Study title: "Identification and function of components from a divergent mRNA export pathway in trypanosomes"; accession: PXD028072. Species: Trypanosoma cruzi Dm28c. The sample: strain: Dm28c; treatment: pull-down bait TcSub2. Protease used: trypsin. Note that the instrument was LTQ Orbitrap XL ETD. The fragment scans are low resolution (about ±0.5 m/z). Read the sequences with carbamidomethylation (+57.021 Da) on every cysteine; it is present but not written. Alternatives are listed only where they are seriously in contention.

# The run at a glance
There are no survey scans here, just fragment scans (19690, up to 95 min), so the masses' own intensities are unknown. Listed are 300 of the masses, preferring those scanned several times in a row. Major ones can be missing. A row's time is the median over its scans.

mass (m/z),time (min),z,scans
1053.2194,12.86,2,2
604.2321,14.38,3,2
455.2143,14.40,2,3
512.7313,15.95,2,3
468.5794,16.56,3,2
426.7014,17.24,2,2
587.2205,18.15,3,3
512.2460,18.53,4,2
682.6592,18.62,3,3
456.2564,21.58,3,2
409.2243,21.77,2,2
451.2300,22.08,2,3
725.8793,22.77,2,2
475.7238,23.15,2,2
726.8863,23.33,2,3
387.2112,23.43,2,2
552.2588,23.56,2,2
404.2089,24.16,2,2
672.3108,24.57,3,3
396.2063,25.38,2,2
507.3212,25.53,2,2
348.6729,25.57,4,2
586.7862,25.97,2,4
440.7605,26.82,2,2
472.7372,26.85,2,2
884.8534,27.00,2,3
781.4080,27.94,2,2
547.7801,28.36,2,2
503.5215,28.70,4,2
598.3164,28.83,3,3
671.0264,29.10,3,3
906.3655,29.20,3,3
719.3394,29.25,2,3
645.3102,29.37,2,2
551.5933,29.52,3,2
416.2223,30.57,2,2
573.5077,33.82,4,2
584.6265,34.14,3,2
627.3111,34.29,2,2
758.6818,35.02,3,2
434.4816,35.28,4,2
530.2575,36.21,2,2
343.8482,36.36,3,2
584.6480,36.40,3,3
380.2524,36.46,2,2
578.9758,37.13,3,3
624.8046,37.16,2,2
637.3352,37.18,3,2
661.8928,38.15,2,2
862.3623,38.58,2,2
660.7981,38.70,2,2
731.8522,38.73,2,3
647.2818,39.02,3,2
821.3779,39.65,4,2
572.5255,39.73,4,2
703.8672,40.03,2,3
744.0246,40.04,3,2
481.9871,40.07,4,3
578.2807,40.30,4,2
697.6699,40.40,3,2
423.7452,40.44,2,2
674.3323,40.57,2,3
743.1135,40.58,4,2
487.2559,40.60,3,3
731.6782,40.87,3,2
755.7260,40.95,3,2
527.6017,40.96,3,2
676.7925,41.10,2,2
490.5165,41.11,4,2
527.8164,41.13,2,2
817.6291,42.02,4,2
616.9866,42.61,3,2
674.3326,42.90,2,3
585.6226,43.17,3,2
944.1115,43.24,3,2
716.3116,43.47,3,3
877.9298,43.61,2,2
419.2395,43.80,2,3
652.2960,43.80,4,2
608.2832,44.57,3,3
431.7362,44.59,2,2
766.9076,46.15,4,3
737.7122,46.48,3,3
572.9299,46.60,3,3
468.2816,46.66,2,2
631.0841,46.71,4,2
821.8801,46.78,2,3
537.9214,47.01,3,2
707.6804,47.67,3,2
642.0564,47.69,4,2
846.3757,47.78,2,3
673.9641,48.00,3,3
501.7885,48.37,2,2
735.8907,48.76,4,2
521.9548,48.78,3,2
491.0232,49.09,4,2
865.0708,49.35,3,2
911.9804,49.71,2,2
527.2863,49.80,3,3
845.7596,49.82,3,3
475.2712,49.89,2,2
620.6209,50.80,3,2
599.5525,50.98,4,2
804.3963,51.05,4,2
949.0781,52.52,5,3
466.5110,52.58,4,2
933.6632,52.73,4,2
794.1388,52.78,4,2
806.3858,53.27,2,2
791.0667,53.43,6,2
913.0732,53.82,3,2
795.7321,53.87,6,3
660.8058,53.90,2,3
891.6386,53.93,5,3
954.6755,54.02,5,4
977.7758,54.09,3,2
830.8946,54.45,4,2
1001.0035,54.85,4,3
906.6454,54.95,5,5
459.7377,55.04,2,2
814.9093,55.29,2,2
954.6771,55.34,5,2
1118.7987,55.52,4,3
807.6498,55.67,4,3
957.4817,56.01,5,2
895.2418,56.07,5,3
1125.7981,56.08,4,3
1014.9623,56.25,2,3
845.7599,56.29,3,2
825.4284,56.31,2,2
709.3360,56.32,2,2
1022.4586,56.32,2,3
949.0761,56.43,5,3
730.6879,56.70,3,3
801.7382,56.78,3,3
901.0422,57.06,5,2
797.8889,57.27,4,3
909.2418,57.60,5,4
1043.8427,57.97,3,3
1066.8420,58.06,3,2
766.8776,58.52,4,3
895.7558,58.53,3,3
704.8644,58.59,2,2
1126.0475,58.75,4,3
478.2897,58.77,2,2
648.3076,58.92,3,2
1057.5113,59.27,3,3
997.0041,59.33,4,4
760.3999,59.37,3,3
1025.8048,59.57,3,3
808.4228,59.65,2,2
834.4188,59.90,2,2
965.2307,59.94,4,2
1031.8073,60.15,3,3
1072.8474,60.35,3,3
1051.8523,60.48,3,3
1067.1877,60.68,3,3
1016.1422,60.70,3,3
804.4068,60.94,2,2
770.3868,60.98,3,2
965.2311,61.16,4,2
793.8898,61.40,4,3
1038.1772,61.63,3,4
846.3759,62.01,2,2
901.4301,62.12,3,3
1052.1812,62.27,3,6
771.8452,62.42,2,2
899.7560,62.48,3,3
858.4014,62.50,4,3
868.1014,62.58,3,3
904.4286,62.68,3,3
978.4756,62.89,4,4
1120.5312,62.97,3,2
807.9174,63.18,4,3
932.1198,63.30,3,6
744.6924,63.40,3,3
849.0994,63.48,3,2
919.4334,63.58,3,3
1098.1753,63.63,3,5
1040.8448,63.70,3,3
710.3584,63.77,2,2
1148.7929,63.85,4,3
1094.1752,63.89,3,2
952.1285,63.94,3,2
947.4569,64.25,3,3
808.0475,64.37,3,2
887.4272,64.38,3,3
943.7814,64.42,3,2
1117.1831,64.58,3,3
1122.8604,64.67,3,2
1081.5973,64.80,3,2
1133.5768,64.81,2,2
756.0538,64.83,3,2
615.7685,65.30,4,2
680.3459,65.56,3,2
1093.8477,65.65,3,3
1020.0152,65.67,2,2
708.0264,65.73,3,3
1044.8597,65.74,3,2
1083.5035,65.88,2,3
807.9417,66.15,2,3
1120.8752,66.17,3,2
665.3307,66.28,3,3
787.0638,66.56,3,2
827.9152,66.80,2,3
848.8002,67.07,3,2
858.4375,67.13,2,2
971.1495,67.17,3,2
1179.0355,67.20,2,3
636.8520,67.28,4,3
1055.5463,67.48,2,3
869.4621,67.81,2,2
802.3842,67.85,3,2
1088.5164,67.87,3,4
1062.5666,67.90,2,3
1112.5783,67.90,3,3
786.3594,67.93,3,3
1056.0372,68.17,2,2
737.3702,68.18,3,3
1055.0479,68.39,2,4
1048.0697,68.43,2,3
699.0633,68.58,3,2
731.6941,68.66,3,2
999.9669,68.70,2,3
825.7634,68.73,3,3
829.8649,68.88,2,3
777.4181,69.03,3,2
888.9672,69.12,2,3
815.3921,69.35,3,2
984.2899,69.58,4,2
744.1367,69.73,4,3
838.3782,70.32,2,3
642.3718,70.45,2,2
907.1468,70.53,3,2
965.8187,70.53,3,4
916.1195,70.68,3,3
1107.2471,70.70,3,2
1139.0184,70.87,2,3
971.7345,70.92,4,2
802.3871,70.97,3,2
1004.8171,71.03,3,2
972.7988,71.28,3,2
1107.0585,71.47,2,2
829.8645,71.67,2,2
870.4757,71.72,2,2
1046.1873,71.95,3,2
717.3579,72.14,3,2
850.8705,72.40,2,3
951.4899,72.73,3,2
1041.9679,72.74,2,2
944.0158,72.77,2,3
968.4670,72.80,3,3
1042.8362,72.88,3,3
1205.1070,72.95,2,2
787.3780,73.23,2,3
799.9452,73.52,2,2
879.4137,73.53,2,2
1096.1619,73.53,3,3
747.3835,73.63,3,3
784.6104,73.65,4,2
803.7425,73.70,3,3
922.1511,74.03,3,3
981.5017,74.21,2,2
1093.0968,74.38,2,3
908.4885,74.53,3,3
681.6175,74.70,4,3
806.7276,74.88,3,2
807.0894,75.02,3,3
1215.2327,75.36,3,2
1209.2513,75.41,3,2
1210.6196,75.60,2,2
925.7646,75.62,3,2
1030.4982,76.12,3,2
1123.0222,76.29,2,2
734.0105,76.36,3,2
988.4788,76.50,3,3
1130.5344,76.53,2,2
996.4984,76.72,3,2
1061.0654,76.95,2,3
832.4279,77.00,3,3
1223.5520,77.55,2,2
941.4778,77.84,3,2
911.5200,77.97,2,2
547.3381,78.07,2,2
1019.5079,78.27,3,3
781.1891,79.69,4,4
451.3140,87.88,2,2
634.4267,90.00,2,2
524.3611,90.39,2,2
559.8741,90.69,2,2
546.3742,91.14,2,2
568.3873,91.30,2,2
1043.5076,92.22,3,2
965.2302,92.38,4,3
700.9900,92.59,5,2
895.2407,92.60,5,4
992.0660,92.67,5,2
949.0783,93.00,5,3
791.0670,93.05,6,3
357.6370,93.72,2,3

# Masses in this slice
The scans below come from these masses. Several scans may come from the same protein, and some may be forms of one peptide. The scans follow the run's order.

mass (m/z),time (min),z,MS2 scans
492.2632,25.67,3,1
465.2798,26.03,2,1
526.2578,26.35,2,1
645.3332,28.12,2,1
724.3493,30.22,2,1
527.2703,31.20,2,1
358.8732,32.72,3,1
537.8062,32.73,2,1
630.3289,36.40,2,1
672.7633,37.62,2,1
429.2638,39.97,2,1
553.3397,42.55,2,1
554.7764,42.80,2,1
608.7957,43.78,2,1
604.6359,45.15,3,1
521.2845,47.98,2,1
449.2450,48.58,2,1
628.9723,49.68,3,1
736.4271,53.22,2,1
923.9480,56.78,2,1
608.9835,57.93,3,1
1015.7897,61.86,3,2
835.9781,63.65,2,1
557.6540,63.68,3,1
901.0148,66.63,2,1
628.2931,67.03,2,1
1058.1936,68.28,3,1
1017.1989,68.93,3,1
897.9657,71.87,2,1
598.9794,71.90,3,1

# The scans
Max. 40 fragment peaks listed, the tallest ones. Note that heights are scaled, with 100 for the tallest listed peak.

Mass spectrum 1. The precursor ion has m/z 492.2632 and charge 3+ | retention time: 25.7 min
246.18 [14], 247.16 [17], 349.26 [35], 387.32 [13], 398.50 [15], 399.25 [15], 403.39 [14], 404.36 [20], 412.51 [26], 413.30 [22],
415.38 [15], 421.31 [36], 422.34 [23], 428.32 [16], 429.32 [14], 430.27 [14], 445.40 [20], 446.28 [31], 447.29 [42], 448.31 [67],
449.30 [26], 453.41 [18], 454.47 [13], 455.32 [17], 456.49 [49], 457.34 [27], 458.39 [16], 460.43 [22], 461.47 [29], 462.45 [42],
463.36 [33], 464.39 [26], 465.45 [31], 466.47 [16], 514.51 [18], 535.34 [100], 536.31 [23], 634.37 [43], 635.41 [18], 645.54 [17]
Sequences that fit:
#1 GKVHQYQVSVSSR (secure, 99%)
Source protein: Retrotransposon hot spot (RHS) protein (TCDM_02054, V5BNA2)
Fragment matches:
349.26 y3+
421.31 b7++
430.27 y4-H2O+
448.31 y4+
449.30 y4+ iso1
514.51 b9++
535.34 y5+
536.31 y5+ iso1
634.37 y6+
635.41 y6+ iso1
645.54 y11++

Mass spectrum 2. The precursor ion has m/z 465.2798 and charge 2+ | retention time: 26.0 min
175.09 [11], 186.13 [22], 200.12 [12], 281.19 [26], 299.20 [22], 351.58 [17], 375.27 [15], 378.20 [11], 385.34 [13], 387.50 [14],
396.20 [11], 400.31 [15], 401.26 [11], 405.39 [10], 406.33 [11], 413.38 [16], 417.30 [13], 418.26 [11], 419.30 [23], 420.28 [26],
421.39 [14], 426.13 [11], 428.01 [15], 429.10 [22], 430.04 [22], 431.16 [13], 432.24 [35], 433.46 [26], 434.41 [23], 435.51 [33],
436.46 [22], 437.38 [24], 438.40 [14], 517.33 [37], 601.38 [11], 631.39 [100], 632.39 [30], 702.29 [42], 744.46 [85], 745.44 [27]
Sequences that fit:
#1 GKINAALSR (favoured, 80%)
#2 GKLNAALSR (outside chance, 15%)
Leucine and isoleucine cannot be told apart here.
Source protein: Retrotransposon hot spot (RHS) protein (TCDM_02054, V5BNA2)
Fragment matches (top candidate):
175.09 y1+
186.13 b2+
281.19 b3-H2O+
299.20 b3+
375.27 y3+
396.20 b4-NH3+
413.38 b4+
517.33 y5+
631.39 y6+
632.39 y6+ iso1
744.46 y7+
745.44 y7+ iso1

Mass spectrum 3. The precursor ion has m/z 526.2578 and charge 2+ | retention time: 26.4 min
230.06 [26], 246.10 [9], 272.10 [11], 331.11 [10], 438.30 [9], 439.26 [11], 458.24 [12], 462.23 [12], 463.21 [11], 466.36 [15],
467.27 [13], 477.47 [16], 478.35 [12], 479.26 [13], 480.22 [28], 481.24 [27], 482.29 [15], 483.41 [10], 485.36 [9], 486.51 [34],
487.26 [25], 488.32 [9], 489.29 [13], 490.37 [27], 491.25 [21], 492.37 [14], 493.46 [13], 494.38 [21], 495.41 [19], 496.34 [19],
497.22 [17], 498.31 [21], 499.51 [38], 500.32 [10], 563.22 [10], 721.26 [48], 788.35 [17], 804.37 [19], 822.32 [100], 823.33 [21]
Sequences that fit:
#1 TQTGTGMEVK (favoured, 75%)
Source protein: Retrotransposon hot spot (RHS) protein (TCDM_02054, V5BNA2), if the peptide is right
Fragment matches:
230.06 b2+
246.10 y2+
331.11 b3+
563.22 y5+
721.26 y7+
788.35 b8-H2O+
804.37 y8-H2O+
822.32 y8+
823.33 y8+ iso1

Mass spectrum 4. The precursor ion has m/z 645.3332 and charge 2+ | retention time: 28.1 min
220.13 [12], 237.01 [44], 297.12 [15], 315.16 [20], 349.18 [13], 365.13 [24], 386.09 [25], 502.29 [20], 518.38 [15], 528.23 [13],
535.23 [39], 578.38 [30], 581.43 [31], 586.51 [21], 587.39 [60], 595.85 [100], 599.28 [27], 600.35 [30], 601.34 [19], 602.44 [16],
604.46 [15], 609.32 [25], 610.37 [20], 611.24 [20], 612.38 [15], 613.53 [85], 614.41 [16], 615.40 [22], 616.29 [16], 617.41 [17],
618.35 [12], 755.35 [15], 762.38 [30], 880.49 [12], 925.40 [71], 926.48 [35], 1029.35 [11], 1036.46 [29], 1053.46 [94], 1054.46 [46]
Sequences that fit:
#1 VHQYQVSVSSR (secure, 99%)
Source protein: Retrotransposon hot spot (RHS) protein (TCDM_02054, V5BNA2)
Fragment matches:
237.01 b2+
349.18 y3+
365.13 b3+
528.23 b4+
535.23 y5+
595.85 y10++
755.35 b6+
762.38 y7+
925.40 y8+
926.48 y8+ iso1
1036.46 y9-NH3+
1053.46 y9+
1054.46 y9+ iso1

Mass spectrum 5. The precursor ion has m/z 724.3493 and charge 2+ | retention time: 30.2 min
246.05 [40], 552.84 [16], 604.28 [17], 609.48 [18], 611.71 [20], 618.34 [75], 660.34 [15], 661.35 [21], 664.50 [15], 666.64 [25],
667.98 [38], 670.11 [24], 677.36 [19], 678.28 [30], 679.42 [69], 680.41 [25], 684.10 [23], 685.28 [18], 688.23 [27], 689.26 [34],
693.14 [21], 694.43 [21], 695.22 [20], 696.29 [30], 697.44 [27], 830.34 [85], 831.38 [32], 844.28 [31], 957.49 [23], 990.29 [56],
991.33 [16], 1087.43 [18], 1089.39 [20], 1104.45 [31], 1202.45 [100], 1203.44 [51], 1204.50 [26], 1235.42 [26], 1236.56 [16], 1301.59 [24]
Sequences that fit:
#1 IVMNCPEKDDVK (secure, 99%)
Source protein: Retrotransposon hot spot (RHS) protein (TCDM_02054, V5BNA2)
Fragment matches:
246.05 y2+
552.84 y9++
604.28 y5+
618.34 y10++ or b5+
667.98 y11++
830.34 y7+
831.38 y7+ iso1
844.28 b7+
990.29 y8+
991.33 y8+ iso1
1087.43 b9+
1104.45 y9+
1202.45 b10+
1203.44 b10+ iso1
1235.42 y10+
1236.56 y10+ iso1
1301.59 b11+

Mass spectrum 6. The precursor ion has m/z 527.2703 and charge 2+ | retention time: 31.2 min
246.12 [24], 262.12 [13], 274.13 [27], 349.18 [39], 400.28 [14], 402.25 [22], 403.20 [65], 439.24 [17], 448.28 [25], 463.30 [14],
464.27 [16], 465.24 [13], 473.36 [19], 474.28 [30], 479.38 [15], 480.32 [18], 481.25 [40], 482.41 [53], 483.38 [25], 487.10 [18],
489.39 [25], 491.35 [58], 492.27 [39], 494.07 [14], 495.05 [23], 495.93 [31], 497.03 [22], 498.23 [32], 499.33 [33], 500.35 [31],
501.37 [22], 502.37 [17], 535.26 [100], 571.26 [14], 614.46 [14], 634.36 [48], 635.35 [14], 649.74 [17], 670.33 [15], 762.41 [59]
Against scan 4, the neutral mass is about 236.13 Da lighter. Shared peaks include that scan's y3+, y5+ and y7+.
Sequences that fit:
#1 QYQVSVSSR (secure, 99%)
Source protein: Retrotransposon hot spot (RHS) protein (TCDM_02054, V5BNA2)
Fragment matches:
262.12 y2+
274.13 b2-H2O+
349.18 y3+
402.25 b3-H2O+
403.20 b3-NH3+
448.28 y4+
463.30 y8++
535.26 y5+
634.36 y6+
635.35 y6+ iso1
762.41 y7+

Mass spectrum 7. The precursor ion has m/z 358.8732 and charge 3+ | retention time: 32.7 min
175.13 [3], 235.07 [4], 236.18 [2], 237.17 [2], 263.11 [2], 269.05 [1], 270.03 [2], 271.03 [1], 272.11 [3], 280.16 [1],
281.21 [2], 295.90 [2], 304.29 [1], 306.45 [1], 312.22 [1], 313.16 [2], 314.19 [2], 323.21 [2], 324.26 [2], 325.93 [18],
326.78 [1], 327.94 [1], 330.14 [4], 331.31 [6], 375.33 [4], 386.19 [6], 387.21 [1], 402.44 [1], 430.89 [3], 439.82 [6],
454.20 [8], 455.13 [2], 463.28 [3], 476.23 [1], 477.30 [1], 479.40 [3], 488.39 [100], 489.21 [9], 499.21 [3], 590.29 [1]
Sequences that fit:
#1 VPEHLLNPR (secure, 99%)
Source protein: phosphoenolpyruvate carboxykinase (ATP) (TCDM_05454, V5BN69)
Fragment matches:
175.13 y1+
272.11 y2+
325.93 y8+++ or b3+
375.33 y6++
386.19 y3+
387.21 y3+ iso1
439.82 y7++
463.28 b4+
488.39 y8++
499.21 y4+

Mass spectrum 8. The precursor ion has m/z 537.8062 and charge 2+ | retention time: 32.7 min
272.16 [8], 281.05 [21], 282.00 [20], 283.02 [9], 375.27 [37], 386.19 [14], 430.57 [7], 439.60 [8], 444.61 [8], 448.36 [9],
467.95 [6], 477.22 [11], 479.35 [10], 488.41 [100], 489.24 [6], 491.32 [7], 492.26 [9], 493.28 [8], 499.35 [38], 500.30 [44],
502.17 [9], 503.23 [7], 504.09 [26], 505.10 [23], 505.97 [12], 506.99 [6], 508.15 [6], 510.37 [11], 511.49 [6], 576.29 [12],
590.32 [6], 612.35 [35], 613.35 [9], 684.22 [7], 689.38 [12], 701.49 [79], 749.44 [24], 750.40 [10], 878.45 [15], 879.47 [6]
The same neutral mass as scan 7, in a different charge state and at about the same time. Recurring here: scan 7's y2+, y3+, y4+, y6++ and y8++.
Sequences that fit:
#1 VPEHLLNPR (secure, 99%)
Source protein: phosphoenolpyruvate carboxykinase (ATP) (TCDM_05454, V5BN69)
Fragment matches:
272.16 y2+
375.27 y6++
386.19 y3+
479.35 y8-H2O++
488.41 y8++
499.35 y4+
576.29 b5+
612.35 y5+
613.35 y5+ iso1
689.38 b6+
749.44 y6+
750.40 y6+ iso1
878.45 y7+
879.47 y7+ iso1

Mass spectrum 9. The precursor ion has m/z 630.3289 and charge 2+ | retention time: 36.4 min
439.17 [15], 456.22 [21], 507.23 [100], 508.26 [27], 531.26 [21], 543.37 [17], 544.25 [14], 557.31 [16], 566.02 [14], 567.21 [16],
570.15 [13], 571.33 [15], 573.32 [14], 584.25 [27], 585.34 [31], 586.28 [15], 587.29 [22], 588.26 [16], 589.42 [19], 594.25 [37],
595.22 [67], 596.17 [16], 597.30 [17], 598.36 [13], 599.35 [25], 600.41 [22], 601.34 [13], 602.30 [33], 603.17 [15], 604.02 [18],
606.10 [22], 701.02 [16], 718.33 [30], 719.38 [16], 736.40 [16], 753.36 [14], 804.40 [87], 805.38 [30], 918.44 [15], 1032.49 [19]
Sequences that fit:
#1 INNNPTVGQFR (secure, 99%)
Source protein: Cytochrome c oxidase subunit 10, putative (Tc00.1047053510783.49, Q4CZ48)
Fragment matches:
439.17 b4-NH3+
456.22 b4+
507.23 y4+
508.26 y4+ iso1
736.40 b7-NH3+
753.36 b7+
804.40 y7+
805.38 y7+ iso1
918.44 y8+
1032.49 y9+

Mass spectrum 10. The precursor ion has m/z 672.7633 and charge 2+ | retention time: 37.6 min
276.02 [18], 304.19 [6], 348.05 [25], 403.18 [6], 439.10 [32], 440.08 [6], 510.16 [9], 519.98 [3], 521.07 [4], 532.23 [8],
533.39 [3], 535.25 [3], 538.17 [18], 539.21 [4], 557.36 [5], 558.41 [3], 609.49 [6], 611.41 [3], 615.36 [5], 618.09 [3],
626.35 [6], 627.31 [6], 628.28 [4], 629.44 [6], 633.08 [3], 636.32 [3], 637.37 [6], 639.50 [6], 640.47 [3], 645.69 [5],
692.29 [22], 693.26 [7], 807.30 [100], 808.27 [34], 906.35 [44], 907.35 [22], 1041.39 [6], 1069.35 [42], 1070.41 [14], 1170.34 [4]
Sequences that fit:
#1 DCYVDCEVER (secure, 99%)
Source protein: Retrotransposon hot spot (RHS) protein (TCDM_02054, V5BNA2)
Fragment matches:
276.02 b2+
304.19 y2+
403.18 y3+
439.10 b3+
440.08 b3+ iso1
510.16 a4+
532.23 y4+
533.39 y4+ iso1
535.25 y8++
538.17 b4+
539.21 b4+ iso1
615.36 y9++
692.29 y5+
693.26 y5+ iso1
807.30 y6+
808.27 y6+ iso1
906.35 y7+
907.35 y7+ iso1
1041.39 b8+
1069.35 y8+
1070.41 y8+ iso1
1170.34 b9+

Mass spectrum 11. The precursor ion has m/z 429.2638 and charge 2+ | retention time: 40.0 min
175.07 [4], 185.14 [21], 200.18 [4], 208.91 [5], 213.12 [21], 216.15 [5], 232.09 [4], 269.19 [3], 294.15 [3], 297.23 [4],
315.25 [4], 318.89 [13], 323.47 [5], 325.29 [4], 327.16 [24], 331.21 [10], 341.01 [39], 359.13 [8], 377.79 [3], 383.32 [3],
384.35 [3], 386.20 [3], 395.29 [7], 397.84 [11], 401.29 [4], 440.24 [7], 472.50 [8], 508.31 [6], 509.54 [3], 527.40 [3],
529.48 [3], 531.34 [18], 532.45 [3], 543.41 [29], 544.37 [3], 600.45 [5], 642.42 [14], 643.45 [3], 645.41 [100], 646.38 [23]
Sequences that fit:
#1 LVNISVGR (probable, 85%)
Fragment matches:
175.07 y1+
185.14 a2+
213.12 b2+
232.09 y2+
327.16 b3+
331.21 y3+
440.24 b4+
527.40 b5+
531.34 y5+
532.45 y5+ iso1
645.41 y6+
646.38 y6+ iso1

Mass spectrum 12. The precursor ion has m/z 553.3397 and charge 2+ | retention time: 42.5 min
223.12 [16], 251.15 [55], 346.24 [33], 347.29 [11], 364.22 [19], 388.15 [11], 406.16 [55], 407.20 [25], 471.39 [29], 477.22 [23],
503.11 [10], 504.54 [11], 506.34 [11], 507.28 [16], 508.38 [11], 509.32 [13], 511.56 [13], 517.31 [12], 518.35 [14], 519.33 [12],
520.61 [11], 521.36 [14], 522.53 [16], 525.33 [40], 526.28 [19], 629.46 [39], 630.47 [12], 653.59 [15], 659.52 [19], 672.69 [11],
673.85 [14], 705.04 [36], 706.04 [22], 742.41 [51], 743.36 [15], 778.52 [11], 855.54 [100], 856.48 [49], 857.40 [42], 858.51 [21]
Sequences that fit:
#1 HLLIGTPGIGK (probable, 90%)
Source protein: Retrotransposon hot spot (RHS) protein (TCDM_02054, V5BNA2)
Fragment matches:
223.12 a2+
251.15 b2+
346.24 b3-H2O+
364.22 b3+
471.39 y5+
477.22 b4+
506.34 a5+
629.46 y7+
630.47 y7+ iso1
742.41 y8+
743.36 y8+ iso1
855.54 y9+
856.48 y9+ iso1

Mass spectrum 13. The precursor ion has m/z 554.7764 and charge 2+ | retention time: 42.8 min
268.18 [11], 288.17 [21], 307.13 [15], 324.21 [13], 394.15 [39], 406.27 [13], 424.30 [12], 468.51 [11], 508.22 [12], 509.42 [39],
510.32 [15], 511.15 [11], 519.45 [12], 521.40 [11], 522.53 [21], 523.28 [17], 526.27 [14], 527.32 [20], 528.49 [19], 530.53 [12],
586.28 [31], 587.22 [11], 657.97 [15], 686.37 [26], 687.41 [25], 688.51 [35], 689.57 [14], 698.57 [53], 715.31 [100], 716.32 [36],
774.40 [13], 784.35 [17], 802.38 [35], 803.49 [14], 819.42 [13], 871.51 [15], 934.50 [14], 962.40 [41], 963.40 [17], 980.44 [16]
Sequences that fit: not identified

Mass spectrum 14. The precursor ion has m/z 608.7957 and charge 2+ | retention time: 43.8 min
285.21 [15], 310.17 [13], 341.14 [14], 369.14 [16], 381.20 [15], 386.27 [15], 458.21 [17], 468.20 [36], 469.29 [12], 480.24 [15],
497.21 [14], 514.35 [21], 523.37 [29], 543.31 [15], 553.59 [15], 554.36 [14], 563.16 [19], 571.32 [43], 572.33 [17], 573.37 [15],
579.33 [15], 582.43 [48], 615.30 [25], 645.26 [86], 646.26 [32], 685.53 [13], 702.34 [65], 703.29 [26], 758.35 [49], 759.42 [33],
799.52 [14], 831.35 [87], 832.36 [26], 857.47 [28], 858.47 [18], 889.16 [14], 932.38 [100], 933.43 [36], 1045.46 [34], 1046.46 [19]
Sequences that fit:
#1 GNLTESFSAYK (secure, 99%)
Source protein: Retrotransposon hot spot (RHS) protein (TCDM_02054, V5BNA2)
Fragment matches:
285.21 b3+
310.17 y2+
369.14 b4-NH3+
381.20 y3+
386.27 b4+
468.20 y4+
469.29 y4+ iso1
497.21 b5-H2O+
514.35 y9-H2O++
523.37 y9++
615.30 y5+
702.34 y6+
703.29 y6+ iso1
831.35 y7+
832.36 y7+ iso1
932.38 y8+
933.43 y8+ iso1
1045.46 y9+
1046.46 y9+ iso1

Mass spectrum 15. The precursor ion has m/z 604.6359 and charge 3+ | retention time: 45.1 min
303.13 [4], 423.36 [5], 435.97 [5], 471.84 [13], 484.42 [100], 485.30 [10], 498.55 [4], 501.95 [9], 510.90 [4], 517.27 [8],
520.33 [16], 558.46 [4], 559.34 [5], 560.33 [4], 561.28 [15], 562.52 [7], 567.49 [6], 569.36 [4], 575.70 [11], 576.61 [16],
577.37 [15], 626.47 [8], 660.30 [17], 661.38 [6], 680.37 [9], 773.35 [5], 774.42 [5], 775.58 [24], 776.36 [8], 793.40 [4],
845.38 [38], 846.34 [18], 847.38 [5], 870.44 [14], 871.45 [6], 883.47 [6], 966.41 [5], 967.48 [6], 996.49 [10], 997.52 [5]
Sequences that fit:
#1 DFPREEAPPIVEEQR (secure, 99%)
Source protein: Retrotransposon hot spot (RHS) protein (TCDM_02054, V5BNA2)
Fragment matches:
303.13 y2+
423.36 b7++
435.97 y7++
471.84 b8++
484.42 y8++
517.27 y13+++
561.28 y4+
576.61 b10++
626.47 b11++
660.30 y5+
661.38 y5+ iso1
773.35 y6+
774.42 b6+
775.58 y13++
845.38 b7+
846.34 b7+ iso1
870.44 y7+
871.45 y7+ iso1
967.48 y8+

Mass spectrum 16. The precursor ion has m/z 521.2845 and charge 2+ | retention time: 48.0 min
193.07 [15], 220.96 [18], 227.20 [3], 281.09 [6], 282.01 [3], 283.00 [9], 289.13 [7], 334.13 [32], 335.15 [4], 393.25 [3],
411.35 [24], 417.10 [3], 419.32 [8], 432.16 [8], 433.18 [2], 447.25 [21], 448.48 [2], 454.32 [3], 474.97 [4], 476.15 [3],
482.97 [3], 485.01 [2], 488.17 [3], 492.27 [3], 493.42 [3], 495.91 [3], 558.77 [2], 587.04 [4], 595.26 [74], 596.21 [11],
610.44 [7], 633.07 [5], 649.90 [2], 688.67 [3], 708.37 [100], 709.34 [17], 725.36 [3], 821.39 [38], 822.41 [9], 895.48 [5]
Sequences that fit:
#1 GYIIYDVAK (secure, 99%)
Source protein: Retrotransposon hot spot (RHS) protein (TCDM_02054, V5BNA2)
Fragment matches:
193.07 a2+
220.96 b2+
334.13 b3+
411.35 y7++
419.32 a4+
432.16 y4+
433.18 y4+ iso1
447.25 b4+
595.26 y5+
596.21 y5+ iso1
708.37 y6+
709.34 y6+ iso1
725.36 b6+
821.39 y7+
822.41 y7+ iso1
895.48 b8+

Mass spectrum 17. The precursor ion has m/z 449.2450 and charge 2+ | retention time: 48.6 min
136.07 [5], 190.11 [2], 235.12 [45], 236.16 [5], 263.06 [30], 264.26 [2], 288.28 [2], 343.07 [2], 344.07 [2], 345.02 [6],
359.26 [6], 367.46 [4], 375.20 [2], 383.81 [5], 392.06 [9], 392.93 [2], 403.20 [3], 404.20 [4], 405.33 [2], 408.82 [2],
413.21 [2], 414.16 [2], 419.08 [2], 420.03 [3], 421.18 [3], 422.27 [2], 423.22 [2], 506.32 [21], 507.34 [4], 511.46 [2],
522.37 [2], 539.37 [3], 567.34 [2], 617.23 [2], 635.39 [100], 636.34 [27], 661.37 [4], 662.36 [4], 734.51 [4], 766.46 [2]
Sequences that fit:
#1 YVEFARL (secure, 99%)
Source protein: phosphoenolpyruvate carboxykinase (ATP) (TCDM_05454, V5BN69)
Fragment matches:
235.12 a2+
263.06 b2+
288.28 y2+
359.26 y3+
392.06 b3+
392.93 b3+ iso1
506.32 y4+
507.34 y4+ iso1
539.37 b4+
617.23 y5-H2O+
635.39 y5+
636.34 y5+ iso1
734.51 y6+
766.46 b6+

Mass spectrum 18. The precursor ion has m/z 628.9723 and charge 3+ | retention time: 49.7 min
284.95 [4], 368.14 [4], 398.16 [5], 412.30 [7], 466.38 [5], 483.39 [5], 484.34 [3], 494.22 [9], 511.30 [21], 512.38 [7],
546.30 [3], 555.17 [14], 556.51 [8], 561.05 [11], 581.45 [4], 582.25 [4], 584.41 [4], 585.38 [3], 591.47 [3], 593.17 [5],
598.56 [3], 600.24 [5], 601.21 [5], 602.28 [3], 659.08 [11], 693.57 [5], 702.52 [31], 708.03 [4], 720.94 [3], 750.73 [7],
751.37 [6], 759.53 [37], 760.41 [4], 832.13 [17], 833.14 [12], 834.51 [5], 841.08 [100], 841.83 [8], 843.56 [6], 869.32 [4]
Sequences that fit:
#1 GFYNSVYNASWNHVVK (probable, 90%)
Source protein: Retrotransposon hot spot (RHS) protein (TCDM_02054, V5BNA2)
Fragment matches:
368.14 b3+
555.17 y14-H2O+++
561.05 y14+++
659.08 y11++
702.52 y12++ or b12++
759.53 y13++
832.13 y14-H2O++
841.08 y14++
869.32 y7+

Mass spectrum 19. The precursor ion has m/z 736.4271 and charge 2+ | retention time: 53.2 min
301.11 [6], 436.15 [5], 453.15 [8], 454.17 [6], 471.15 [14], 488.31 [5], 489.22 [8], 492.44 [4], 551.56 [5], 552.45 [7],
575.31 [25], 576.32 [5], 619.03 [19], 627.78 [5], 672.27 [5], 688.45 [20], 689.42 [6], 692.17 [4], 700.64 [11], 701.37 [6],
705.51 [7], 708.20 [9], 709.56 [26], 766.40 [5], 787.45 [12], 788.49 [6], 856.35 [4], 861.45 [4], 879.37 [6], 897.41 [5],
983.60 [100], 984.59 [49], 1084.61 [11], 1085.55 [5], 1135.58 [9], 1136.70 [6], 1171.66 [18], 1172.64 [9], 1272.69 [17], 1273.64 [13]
Sequences that fit:
#1 AQTSTPVVISTVLR (secure, 99%)
Source protein: Retrotransposon hot spot (RHS) protein (TCDM_02054, V5BNA2)
Fragment matches:
301.11 b3+
471.15 b5-H2O+
488.31 y4+
489.22 b5+
492.44 y9++
575.31 y5+
576.32 y5+ iso1
688.45 y6+
689.42 y6+ iso1
766.40 b8-H2O+
787.45 y7+
788.49 y7+ iso1
879.37 b9-H2O+
897.41 b9+
983.60 y9+
1084.61 y10+
1085.55 b11+
1171.66 y11+
1172.64 y11+ iso1
1272.69 y12+
1273.64 y12+ iso1

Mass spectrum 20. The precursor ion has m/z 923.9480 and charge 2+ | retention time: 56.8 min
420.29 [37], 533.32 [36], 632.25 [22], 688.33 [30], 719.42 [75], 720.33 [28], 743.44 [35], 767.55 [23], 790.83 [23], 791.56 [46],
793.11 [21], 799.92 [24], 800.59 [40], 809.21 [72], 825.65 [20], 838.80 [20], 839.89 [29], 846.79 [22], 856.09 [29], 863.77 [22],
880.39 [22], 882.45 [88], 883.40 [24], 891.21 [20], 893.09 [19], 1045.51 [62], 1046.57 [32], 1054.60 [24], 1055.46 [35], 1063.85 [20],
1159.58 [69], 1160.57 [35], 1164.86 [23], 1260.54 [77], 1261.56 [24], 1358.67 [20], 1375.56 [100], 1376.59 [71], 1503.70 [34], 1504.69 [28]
Sequences that fit:
#1 MVLQDTNYYSVLGTDK (secure, 99%)
Source protein: Retrotransposon hot spot (RHS) protein (TCDM_02054, V5BNA2)
Fragment matches:
420.29 y4+
533.32 y5+
632.25 y6+
688.33 b6+
719.42 y7+
720.33 y7+ iso1
799.92 y14-H2O++
809.21 y14++
882.45 y8+
883.40 y8+ iso1
1045.51 y9+
1046.57 y9+ iso1
1159.58 y10+
1160.57 y10+ iso1
1260.54 y11+
1261.56 y11+ iso1
1358.67 y12-NH3+
1375.56 y12+
1376.59 y12+ iso1
1503.70 y13+
1504.69 y13+ iso1

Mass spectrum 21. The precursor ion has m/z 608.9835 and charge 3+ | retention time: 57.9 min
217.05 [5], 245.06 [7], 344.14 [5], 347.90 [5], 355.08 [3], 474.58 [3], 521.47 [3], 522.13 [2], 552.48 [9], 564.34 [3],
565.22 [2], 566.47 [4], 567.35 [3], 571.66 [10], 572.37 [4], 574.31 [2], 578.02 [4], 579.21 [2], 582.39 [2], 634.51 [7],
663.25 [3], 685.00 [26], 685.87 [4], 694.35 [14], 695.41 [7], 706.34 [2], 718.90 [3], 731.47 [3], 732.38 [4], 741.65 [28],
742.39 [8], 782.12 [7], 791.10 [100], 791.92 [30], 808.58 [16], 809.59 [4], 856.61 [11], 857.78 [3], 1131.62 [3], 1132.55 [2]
Sequences that fit:
#1 LMVLTSDKGWPYTWK (probable, 90%)
Source protein: Retrotransposon hot spot (RHS) protein (TCDM_02054, V5BNA2)
Fragment matches:
217.05 a2+
245.06 b2+
344.14 b3+
566.47 b10++
571.66 y14+++
634.51 y10++
685.00 y11++
694.35 y5+
695.41 y5+ iso1
741.65 y12++
742.39 b7-H2O+
791.10 y13++
856.61 y14++
1131.62 b10+
1132.55 b10+ iso1

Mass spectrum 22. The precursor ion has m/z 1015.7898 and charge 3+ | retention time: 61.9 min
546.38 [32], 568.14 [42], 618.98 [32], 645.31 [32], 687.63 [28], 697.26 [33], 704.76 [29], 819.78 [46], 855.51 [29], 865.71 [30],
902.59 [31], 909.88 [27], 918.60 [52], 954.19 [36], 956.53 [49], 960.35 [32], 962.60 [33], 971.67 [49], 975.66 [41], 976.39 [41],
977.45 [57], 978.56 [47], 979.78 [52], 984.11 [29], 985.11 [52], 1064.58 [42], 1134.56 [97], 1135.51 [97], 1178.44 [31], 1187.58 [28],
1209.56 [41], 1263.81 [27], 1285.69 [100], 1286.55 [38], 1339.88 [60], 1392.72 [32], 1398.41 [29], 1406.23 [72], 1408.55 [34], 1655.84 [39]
Sequences that fit:
#1 AAVDEDYNVTMQAFVQEPNDYVQDQR (probable, 90%)
Source protein: Retrotransposon hot spot (RHS) protein (TCDM_02054, V5BNA2)
Fragment matches:
546.38 y4+
645.31 y5+
704.76 b13++
819.78 y13++
909.88 y15-H2O++
956.53 b17++
977.45 b9+
1134.56 y9+
1209.56 b11+
1263.81 y10+
1408.55 b13+

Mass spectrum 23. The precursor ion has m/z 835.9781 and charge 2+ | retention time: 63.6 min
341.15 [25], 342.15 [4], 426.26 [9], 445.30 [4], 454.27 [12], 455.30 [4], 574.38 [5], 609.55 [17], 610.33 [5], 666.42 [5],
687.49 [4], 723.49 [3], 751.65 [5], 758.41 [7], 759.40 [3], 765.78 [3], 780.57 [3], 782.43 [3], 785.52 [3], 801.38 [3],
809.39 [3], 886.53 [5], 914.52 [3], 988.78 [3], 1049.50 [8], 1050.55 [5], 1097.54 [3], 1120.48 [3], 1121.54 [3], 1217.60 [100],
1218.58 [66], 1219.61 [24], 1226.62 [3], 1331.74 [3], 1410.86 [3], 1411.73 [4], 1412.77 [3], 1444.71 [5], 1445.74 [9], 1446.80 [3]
Sequences that fit:
#1 IINLPAYQALEAINK (secure, 99%)
Source protein: Retrotransposon hot spot (RHS) protein (TCDM_02054, V5BNA2)
Fragment matches:
341.15 b3+
426.26 a4+
445.30 y4+
454.27 b4+
455.30 b4+ iso1
574.38 y5+
609.55 y11++
687.49 y6+
758.41 y7+
759.40 y7+ iso1
785.52 b7+
886.53 y8+
1049.50 y9+
1050.55 y9+ iso1
1097.54 b10+
1120.48 y10+
1217.60 y11+
1218.58 y11+ iso1
1226.62 b11+
1410.86 b13+
1444.71 y13+

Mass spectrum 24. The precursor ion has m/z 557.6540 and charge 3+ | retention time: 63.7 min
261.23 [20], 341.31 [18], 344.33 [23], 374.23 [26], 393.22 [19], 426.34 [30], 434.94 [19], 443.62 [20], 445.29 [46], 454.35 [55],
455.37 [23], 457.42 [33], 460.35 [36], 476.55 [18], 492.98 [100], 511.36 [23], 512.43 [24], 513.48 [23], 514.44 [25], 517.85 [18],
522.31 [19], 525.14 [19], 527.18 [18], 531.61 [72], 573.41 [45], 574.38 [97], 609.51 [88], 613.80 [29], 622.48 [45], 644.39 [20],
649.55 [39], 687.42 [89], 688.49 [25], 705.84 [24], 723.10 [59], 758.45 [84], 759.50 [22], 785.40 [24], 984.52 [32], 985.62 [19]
Same neutral mass as scan 23, at another charge and at about the same time. The peaks in common include scan 23's b3+, b4+, b7+, y4+, y5+, y6+, y7+ and y11++.
Sequences that fit:
#1 IINLPAYQALEAINK (secure, 99%)
Source protein: Retrotransposon hot spot (RHS) protein (TCDM_02054, V5BNA2)
Fragment matches:
261.23 y2+
341.31 b3+
344.33 y6++
374.23 y3+
393.22 b7++
426.34 a4+
434.94 y8-H2O++
443.62 y8++
445.29 y4+
454.35 b4+
455.37 b4+ iso1
457.42 b8++
492.98 b9++
525.14 y9++
574.38 y5+
609.51 y11++
613.80 b11++
622.48 b6+
649.55 b12++
687.42 y6+
688.49 y6+ iso1
705.84 b13++
723.10 y13++
758.45 y7+
759.50 y7+ iso1
785.40 b7+
984.52 b9+
985.62 b9+ iso1

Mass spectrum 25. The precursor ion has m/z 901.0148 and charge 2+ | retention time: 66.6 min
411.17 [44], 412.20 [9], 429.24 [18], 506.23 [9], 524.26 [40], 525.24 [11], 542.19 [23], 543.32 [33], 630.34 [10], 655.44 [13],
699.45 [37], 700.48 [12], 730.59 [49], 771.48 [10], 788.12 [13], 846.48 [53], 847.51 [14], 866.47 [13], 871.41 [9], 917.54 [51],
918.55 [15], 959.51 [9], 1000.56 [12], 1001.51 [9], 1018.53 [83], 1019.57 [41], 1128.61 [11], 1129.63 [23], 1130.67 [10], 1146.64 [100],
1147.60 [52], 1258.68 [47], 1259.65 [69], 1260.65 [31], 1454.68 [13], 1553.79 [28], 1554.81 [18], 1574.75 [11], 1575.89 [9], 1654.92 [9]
Sequences that fit: no reliable match

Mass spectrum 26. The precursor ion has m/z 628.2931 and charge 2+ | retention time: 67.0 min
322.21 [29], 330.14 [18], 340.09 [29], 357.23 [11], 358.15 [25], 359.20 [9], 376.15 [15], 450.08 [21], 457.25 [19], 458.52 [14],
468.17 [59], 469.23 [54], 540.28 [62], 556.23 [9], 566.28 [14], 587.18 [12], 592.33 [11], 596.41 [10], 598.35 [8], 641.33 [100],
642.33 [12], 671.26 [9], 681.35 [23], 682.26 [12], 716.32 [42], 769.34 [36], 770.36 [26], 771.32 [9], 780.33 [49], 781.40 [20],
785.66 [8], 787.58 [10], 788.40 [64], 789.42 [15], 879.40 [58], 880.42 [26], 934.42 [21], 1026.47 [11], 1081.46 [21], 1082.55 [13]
Sequences that fit: no reliable match

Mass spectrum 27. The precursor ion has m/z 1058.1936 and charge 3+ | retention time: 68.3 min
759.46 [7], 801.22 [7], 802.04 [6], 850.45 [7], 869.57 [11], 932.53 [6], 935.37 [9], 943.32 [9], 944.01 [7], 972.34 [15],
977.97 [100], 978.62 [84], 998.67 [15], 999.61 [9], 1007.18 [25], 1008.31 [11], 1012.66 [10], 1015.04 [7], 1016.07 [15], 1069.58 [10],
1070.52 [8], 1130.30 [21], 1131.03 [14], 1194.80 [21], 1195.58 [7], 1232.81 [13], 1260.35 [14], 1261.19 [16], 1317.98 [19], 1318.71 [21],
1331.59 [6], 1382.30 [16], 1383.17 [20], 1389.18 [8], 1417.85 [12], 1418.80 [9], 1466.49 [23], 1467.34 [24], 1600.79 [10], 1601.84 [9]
Sequences that fit:
#1 AGLPAEDMEFVQFHPTGIYGPGVLITEGAR (secure, 99%)
Source protein: Succinate dehydrogenase [ubiquinone] flavoprotein subunit, mitochondrial (TCDM_06962, V5BFJ9)
Fragment matches:
759.46 y7+
801.22 y16++
869.57 y17++
943.32 y18++
977.97 y27+++
1007.18 y19++
1012.66 y10+
1069.58 y11+
1070.52 y11+ iso1
1130.30 y21++
1194.80 y22++
1232.81 y12+
1260.35 y23++
1317.98 y24++
1382.30 y25++
1417.85 y26++
1466.49 y27++
1600.79 y16+
1601.84 y16+ iso1

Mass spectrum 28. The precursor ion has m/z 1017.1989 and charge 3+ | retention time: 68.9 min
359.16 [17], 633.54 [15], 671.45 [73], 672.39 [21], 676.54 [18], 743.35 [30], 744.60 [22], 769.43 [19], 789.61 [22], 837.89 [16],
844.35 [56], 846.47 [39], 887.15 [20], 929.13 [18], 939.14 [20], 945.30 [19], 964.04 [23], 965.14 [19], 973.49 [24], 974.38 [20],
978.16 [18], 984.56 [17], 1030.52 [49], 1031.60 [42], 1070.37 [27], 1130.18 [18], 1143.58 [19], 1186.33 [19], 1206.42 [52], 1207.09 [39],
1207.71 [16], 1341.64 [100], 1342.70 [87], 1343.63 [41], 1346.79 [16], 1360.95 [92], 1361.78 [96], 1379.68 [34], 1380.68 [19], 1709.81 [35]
Sequences that fit:
#1 ESIPIVPTVHYNMGGIPTLWTGEVVSPR (probable, 90%)
Source protein: Succinate dehydrogenase [ubiquinone] flavoprotein subunit, mitochondrial (TCDM_06962, V5BFJ9)
Fragment matches:
359.16 y3+
671.45 y12++
743.35 y7+
789.61 b15-H2O++
844.35 y8+
1030.52 y9+
1143.58 y10+
1206.42 y22++
1341.64 y12+
1342.70 y12+ iso1
1360.95 y25++

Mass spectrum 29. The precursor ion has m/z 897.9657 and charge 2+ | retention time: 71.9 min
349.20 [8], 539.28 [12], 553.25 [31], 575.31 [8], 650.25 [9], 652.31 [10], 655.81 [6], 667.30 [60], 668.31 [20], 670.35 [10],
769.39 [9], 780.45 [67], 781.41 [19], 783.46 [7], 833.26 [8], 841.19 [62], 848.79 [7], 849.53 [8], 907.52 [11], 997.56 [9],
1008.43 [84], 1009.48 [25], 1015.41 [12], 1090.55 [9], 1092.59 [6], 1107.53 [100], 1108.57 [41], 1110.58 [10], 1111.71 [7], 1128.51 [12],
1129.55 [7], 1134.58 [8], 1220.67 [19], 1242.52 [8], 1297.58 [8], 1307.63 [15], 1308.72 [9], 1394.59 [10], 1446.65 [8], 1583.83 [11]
Sequences that fit:
#1 LSEASSIVDILNGFSSR (secure, 99%)
Source protein: Retrotransposon hot spot (RHS) protein (TCDM_02054, V5BNA2)
Fragment matches:
349.20 y3+
553.25 y5+
575.31 b6+
650.25 y6-NH3+
667.30 y6+
668.31 y6+ iso1
670.35 b7-H2O+
769.39 b8-H2O+
780.45 y7+
781.41 y7+ iso1
841.19 y16++
997.56 b10-H2O+
1008.43 y9+
1009.48 y9+ iso1
1015.41 b10+
1090.55 y10-NH3+
1107.53 y10+
1108.57 y10+ iso1
1110.58 b11-H2O+
1111.71 b11-H2O+ iso1
1128.51 b11+
1129.55 b11+ iso1
1220.67 y11+
1242.52 b12+
1307.63 y12+
1308.72 y12+ iso1
1394.59 y13+
1446.65 b14+

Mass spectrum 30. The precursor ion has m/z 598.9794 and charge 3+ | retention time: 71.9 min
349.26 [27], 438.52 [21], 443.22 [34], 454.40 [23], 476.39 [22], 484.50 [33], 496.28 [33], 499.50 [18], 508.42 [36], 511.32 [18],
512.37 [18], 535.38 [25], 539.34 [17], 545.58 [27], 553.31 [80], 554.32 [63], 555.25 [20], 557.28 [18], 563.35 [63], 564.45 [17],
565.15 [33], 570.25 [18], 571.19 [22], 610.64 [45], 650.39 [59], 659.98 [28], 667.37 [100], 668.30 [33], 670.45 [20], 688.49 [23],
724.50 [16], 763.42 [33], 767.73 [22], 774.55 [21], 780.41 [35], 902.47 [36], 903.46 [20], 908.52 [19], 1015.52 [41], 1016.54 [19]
The same neutral mass as scan 29, at another charge and at about the same time. Recurring here: that scan's b10+, y3+, y5+, y6+ and y7+.
Sequences that fit:
#1 LSEASSIVDILNGFSSR (secure, 99%)
Source protein: Retrotransposon hot spot (RHS) protein (TCDM_02054, V5BNA2)
Fragment matches:
349.26 y3+
496.28 y4+
499.50 b10-H2O++
508.42 b10++
535.38 y5-H2O+
553.31 y5+
557.28 b6-H2O+
565.15 b11++
610.64 y11++
650.39 b13++
667.37 y6+
668.30 y6+ iso1
670.45 b7-H2O+
688.49 b7+
763.42 y7-NH3+
767.73 b15++
780.41 y7+
902.47 b9+
903.46 b9+ iso1
1015.52 b10+
1016.54 b10+ iso1

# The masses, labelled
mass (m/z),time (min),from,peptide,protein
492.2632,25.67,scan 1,GKVHQYQVSVSSR,Retrotransposon hot spot (RHS) protein (V5BNA2)
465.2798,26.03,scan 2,GKINAALSR (I or L uncertain),Retrotransposon hot spot (RHS) protein (V5BNA2)
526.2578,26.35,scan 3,TQTGTGMEVK (uncertain),"Retrotransposon hot spot (RHS) protein (V5BNA2), if the peptide is right"
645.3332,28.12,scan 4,VHQYQVSVSSR,Retrotransposon hot spot (RHS) protein (V5BNA2)
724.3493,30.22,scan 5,IVMNCPEKDDVK,Retrotransposon hot spot (RHS) protein (V5BNA2)
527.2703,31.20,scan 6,QYQVSVSSR,Retrotransposon hot spot (RHS) protein (V5BNA2)
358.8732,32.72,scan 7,VPEHLLNPR,phosphoenolpyruvate carboxykinase (ATP) (V5BN69)
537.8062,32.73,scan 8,VPEHLLNPR,phosphoenolpyruvate carboxykinase (ATP) (V5BN69)
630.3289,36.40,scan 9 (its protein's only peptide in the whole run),INNNPTVGQFR,"Cytochrome c oxidase subunit 10, putative (Q4CZ48) (rests on one peptide)"
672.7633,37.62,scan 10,DCYVDCEVER,Retrotransposon hot spot (RHS) protein (V5BNA2)
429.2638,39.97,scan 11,LVNISVGR,-
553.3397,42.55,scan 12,HLLIGTPGIGK,Retrotransposon hot spot (RHS) protein (V5BNA2)
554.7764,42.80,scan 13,no label,-
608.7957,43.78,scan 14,GNLTESFSAYK,Retrotransposon hot spot (RHS) protein (V5BNA2)
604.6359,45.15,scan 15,DFPREEAPPIVEEQR,Retrotransposon hot spot (RHS) protein (V5BNA2)
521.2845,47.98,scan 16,GYIIYDVAK,Retrotransposon hot spot (RHS) protein (V5BNA2)
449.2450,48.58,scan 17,YVEFARL,phosphoenolpyruvate carboxykinase (ATP) (V5BN69)
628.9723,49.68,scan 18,GFYNSVYNASWNHVVK,Retrotransposon hot spot (RHS) protein (V5BNA2)
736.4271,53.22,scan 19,AQTSTPVVISTVLR,Retrotransposon hot spot (RHS) protein (V5BNA2)
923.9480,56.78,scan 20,MVLQDTNYYSVLGTDK,Retrotransposon hot spot (RHS) protein (V5BNA2)
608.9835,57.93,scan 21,LMVLTSDKGWPYTWK,Retrotransposon hot spot (RHS) protein (V5BNA2)
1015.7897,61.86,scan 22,AAVDEDYNVTMQAFVQEPNDYVQDQR,Retrotransposon hot spot (RHS) protein (V5BNA2)
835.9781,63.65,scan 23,IINLPAYQALEAINK,Retrotransposon hot spot (RHS) protein (V5BNA2)
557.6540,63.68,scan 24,IINLPAYQALEAINK,Retrotransposon hot spot (RHS) protein (V5BNA2)
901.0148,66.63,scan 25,no label,-
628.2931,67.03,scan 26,no label,-
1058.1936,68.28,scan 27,AGLPAEDMEFVQFHPTGIYGPGVLITEGAR,"Succinate dehydrogenase [ubiquinone] flavoprotein subunit, mitochondrial (V5BFJ9)"
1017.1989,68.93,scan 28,ESIPIVPTVHYNMGGIPTLWTGEVVSPR,"Succinate dehydrogenase [ubiquinone] flavoprotein subunit, mitochondrial (V5BFJ9)"
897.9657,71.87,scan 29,LSEASSIVDILNGFSSR,Retrotransposon hot spot (RHS) protein (V5BNA2)
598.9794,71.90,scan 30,LSEASSIVDILNGFSSR,Retrotransposon hot spot (RHS) protein (V5BNA2)

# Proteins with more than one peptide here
- Scans 1, 2, 4, 5, 6, 10, 12, 14, 15, 16, 18, 19, 20, 21, 22, 23, 24, 29 and 30: 17 peptides of Retrotransposon hot spot (RHS) protein (TCDM_02054, V5BNA2). These scans cover residues 140-165, 170-184, 211-249, 298-312, 320-329, 336-346, 355-365, 409-425, 429-437, 476-487, 542-557 and 798-825 of its 830 residues. Scan 3 may belong here too.
- Scans 7, 8 and 17: 2 peptides of phosphoenolpyruvate carboxykinase (ATP) (TCDM_05454, V5BN69). These scans cover residues 468-476 and 519-525 of its 525 residues.
- Scans 27 and 28: 2 peptides of Succinate dehydrogenase [ubiquinone] flavoprotein subunit, mitochondrial (TCDM_06962, V5BFJ9). These scans cover residues 244-273 and 359-386 of its 609 residues.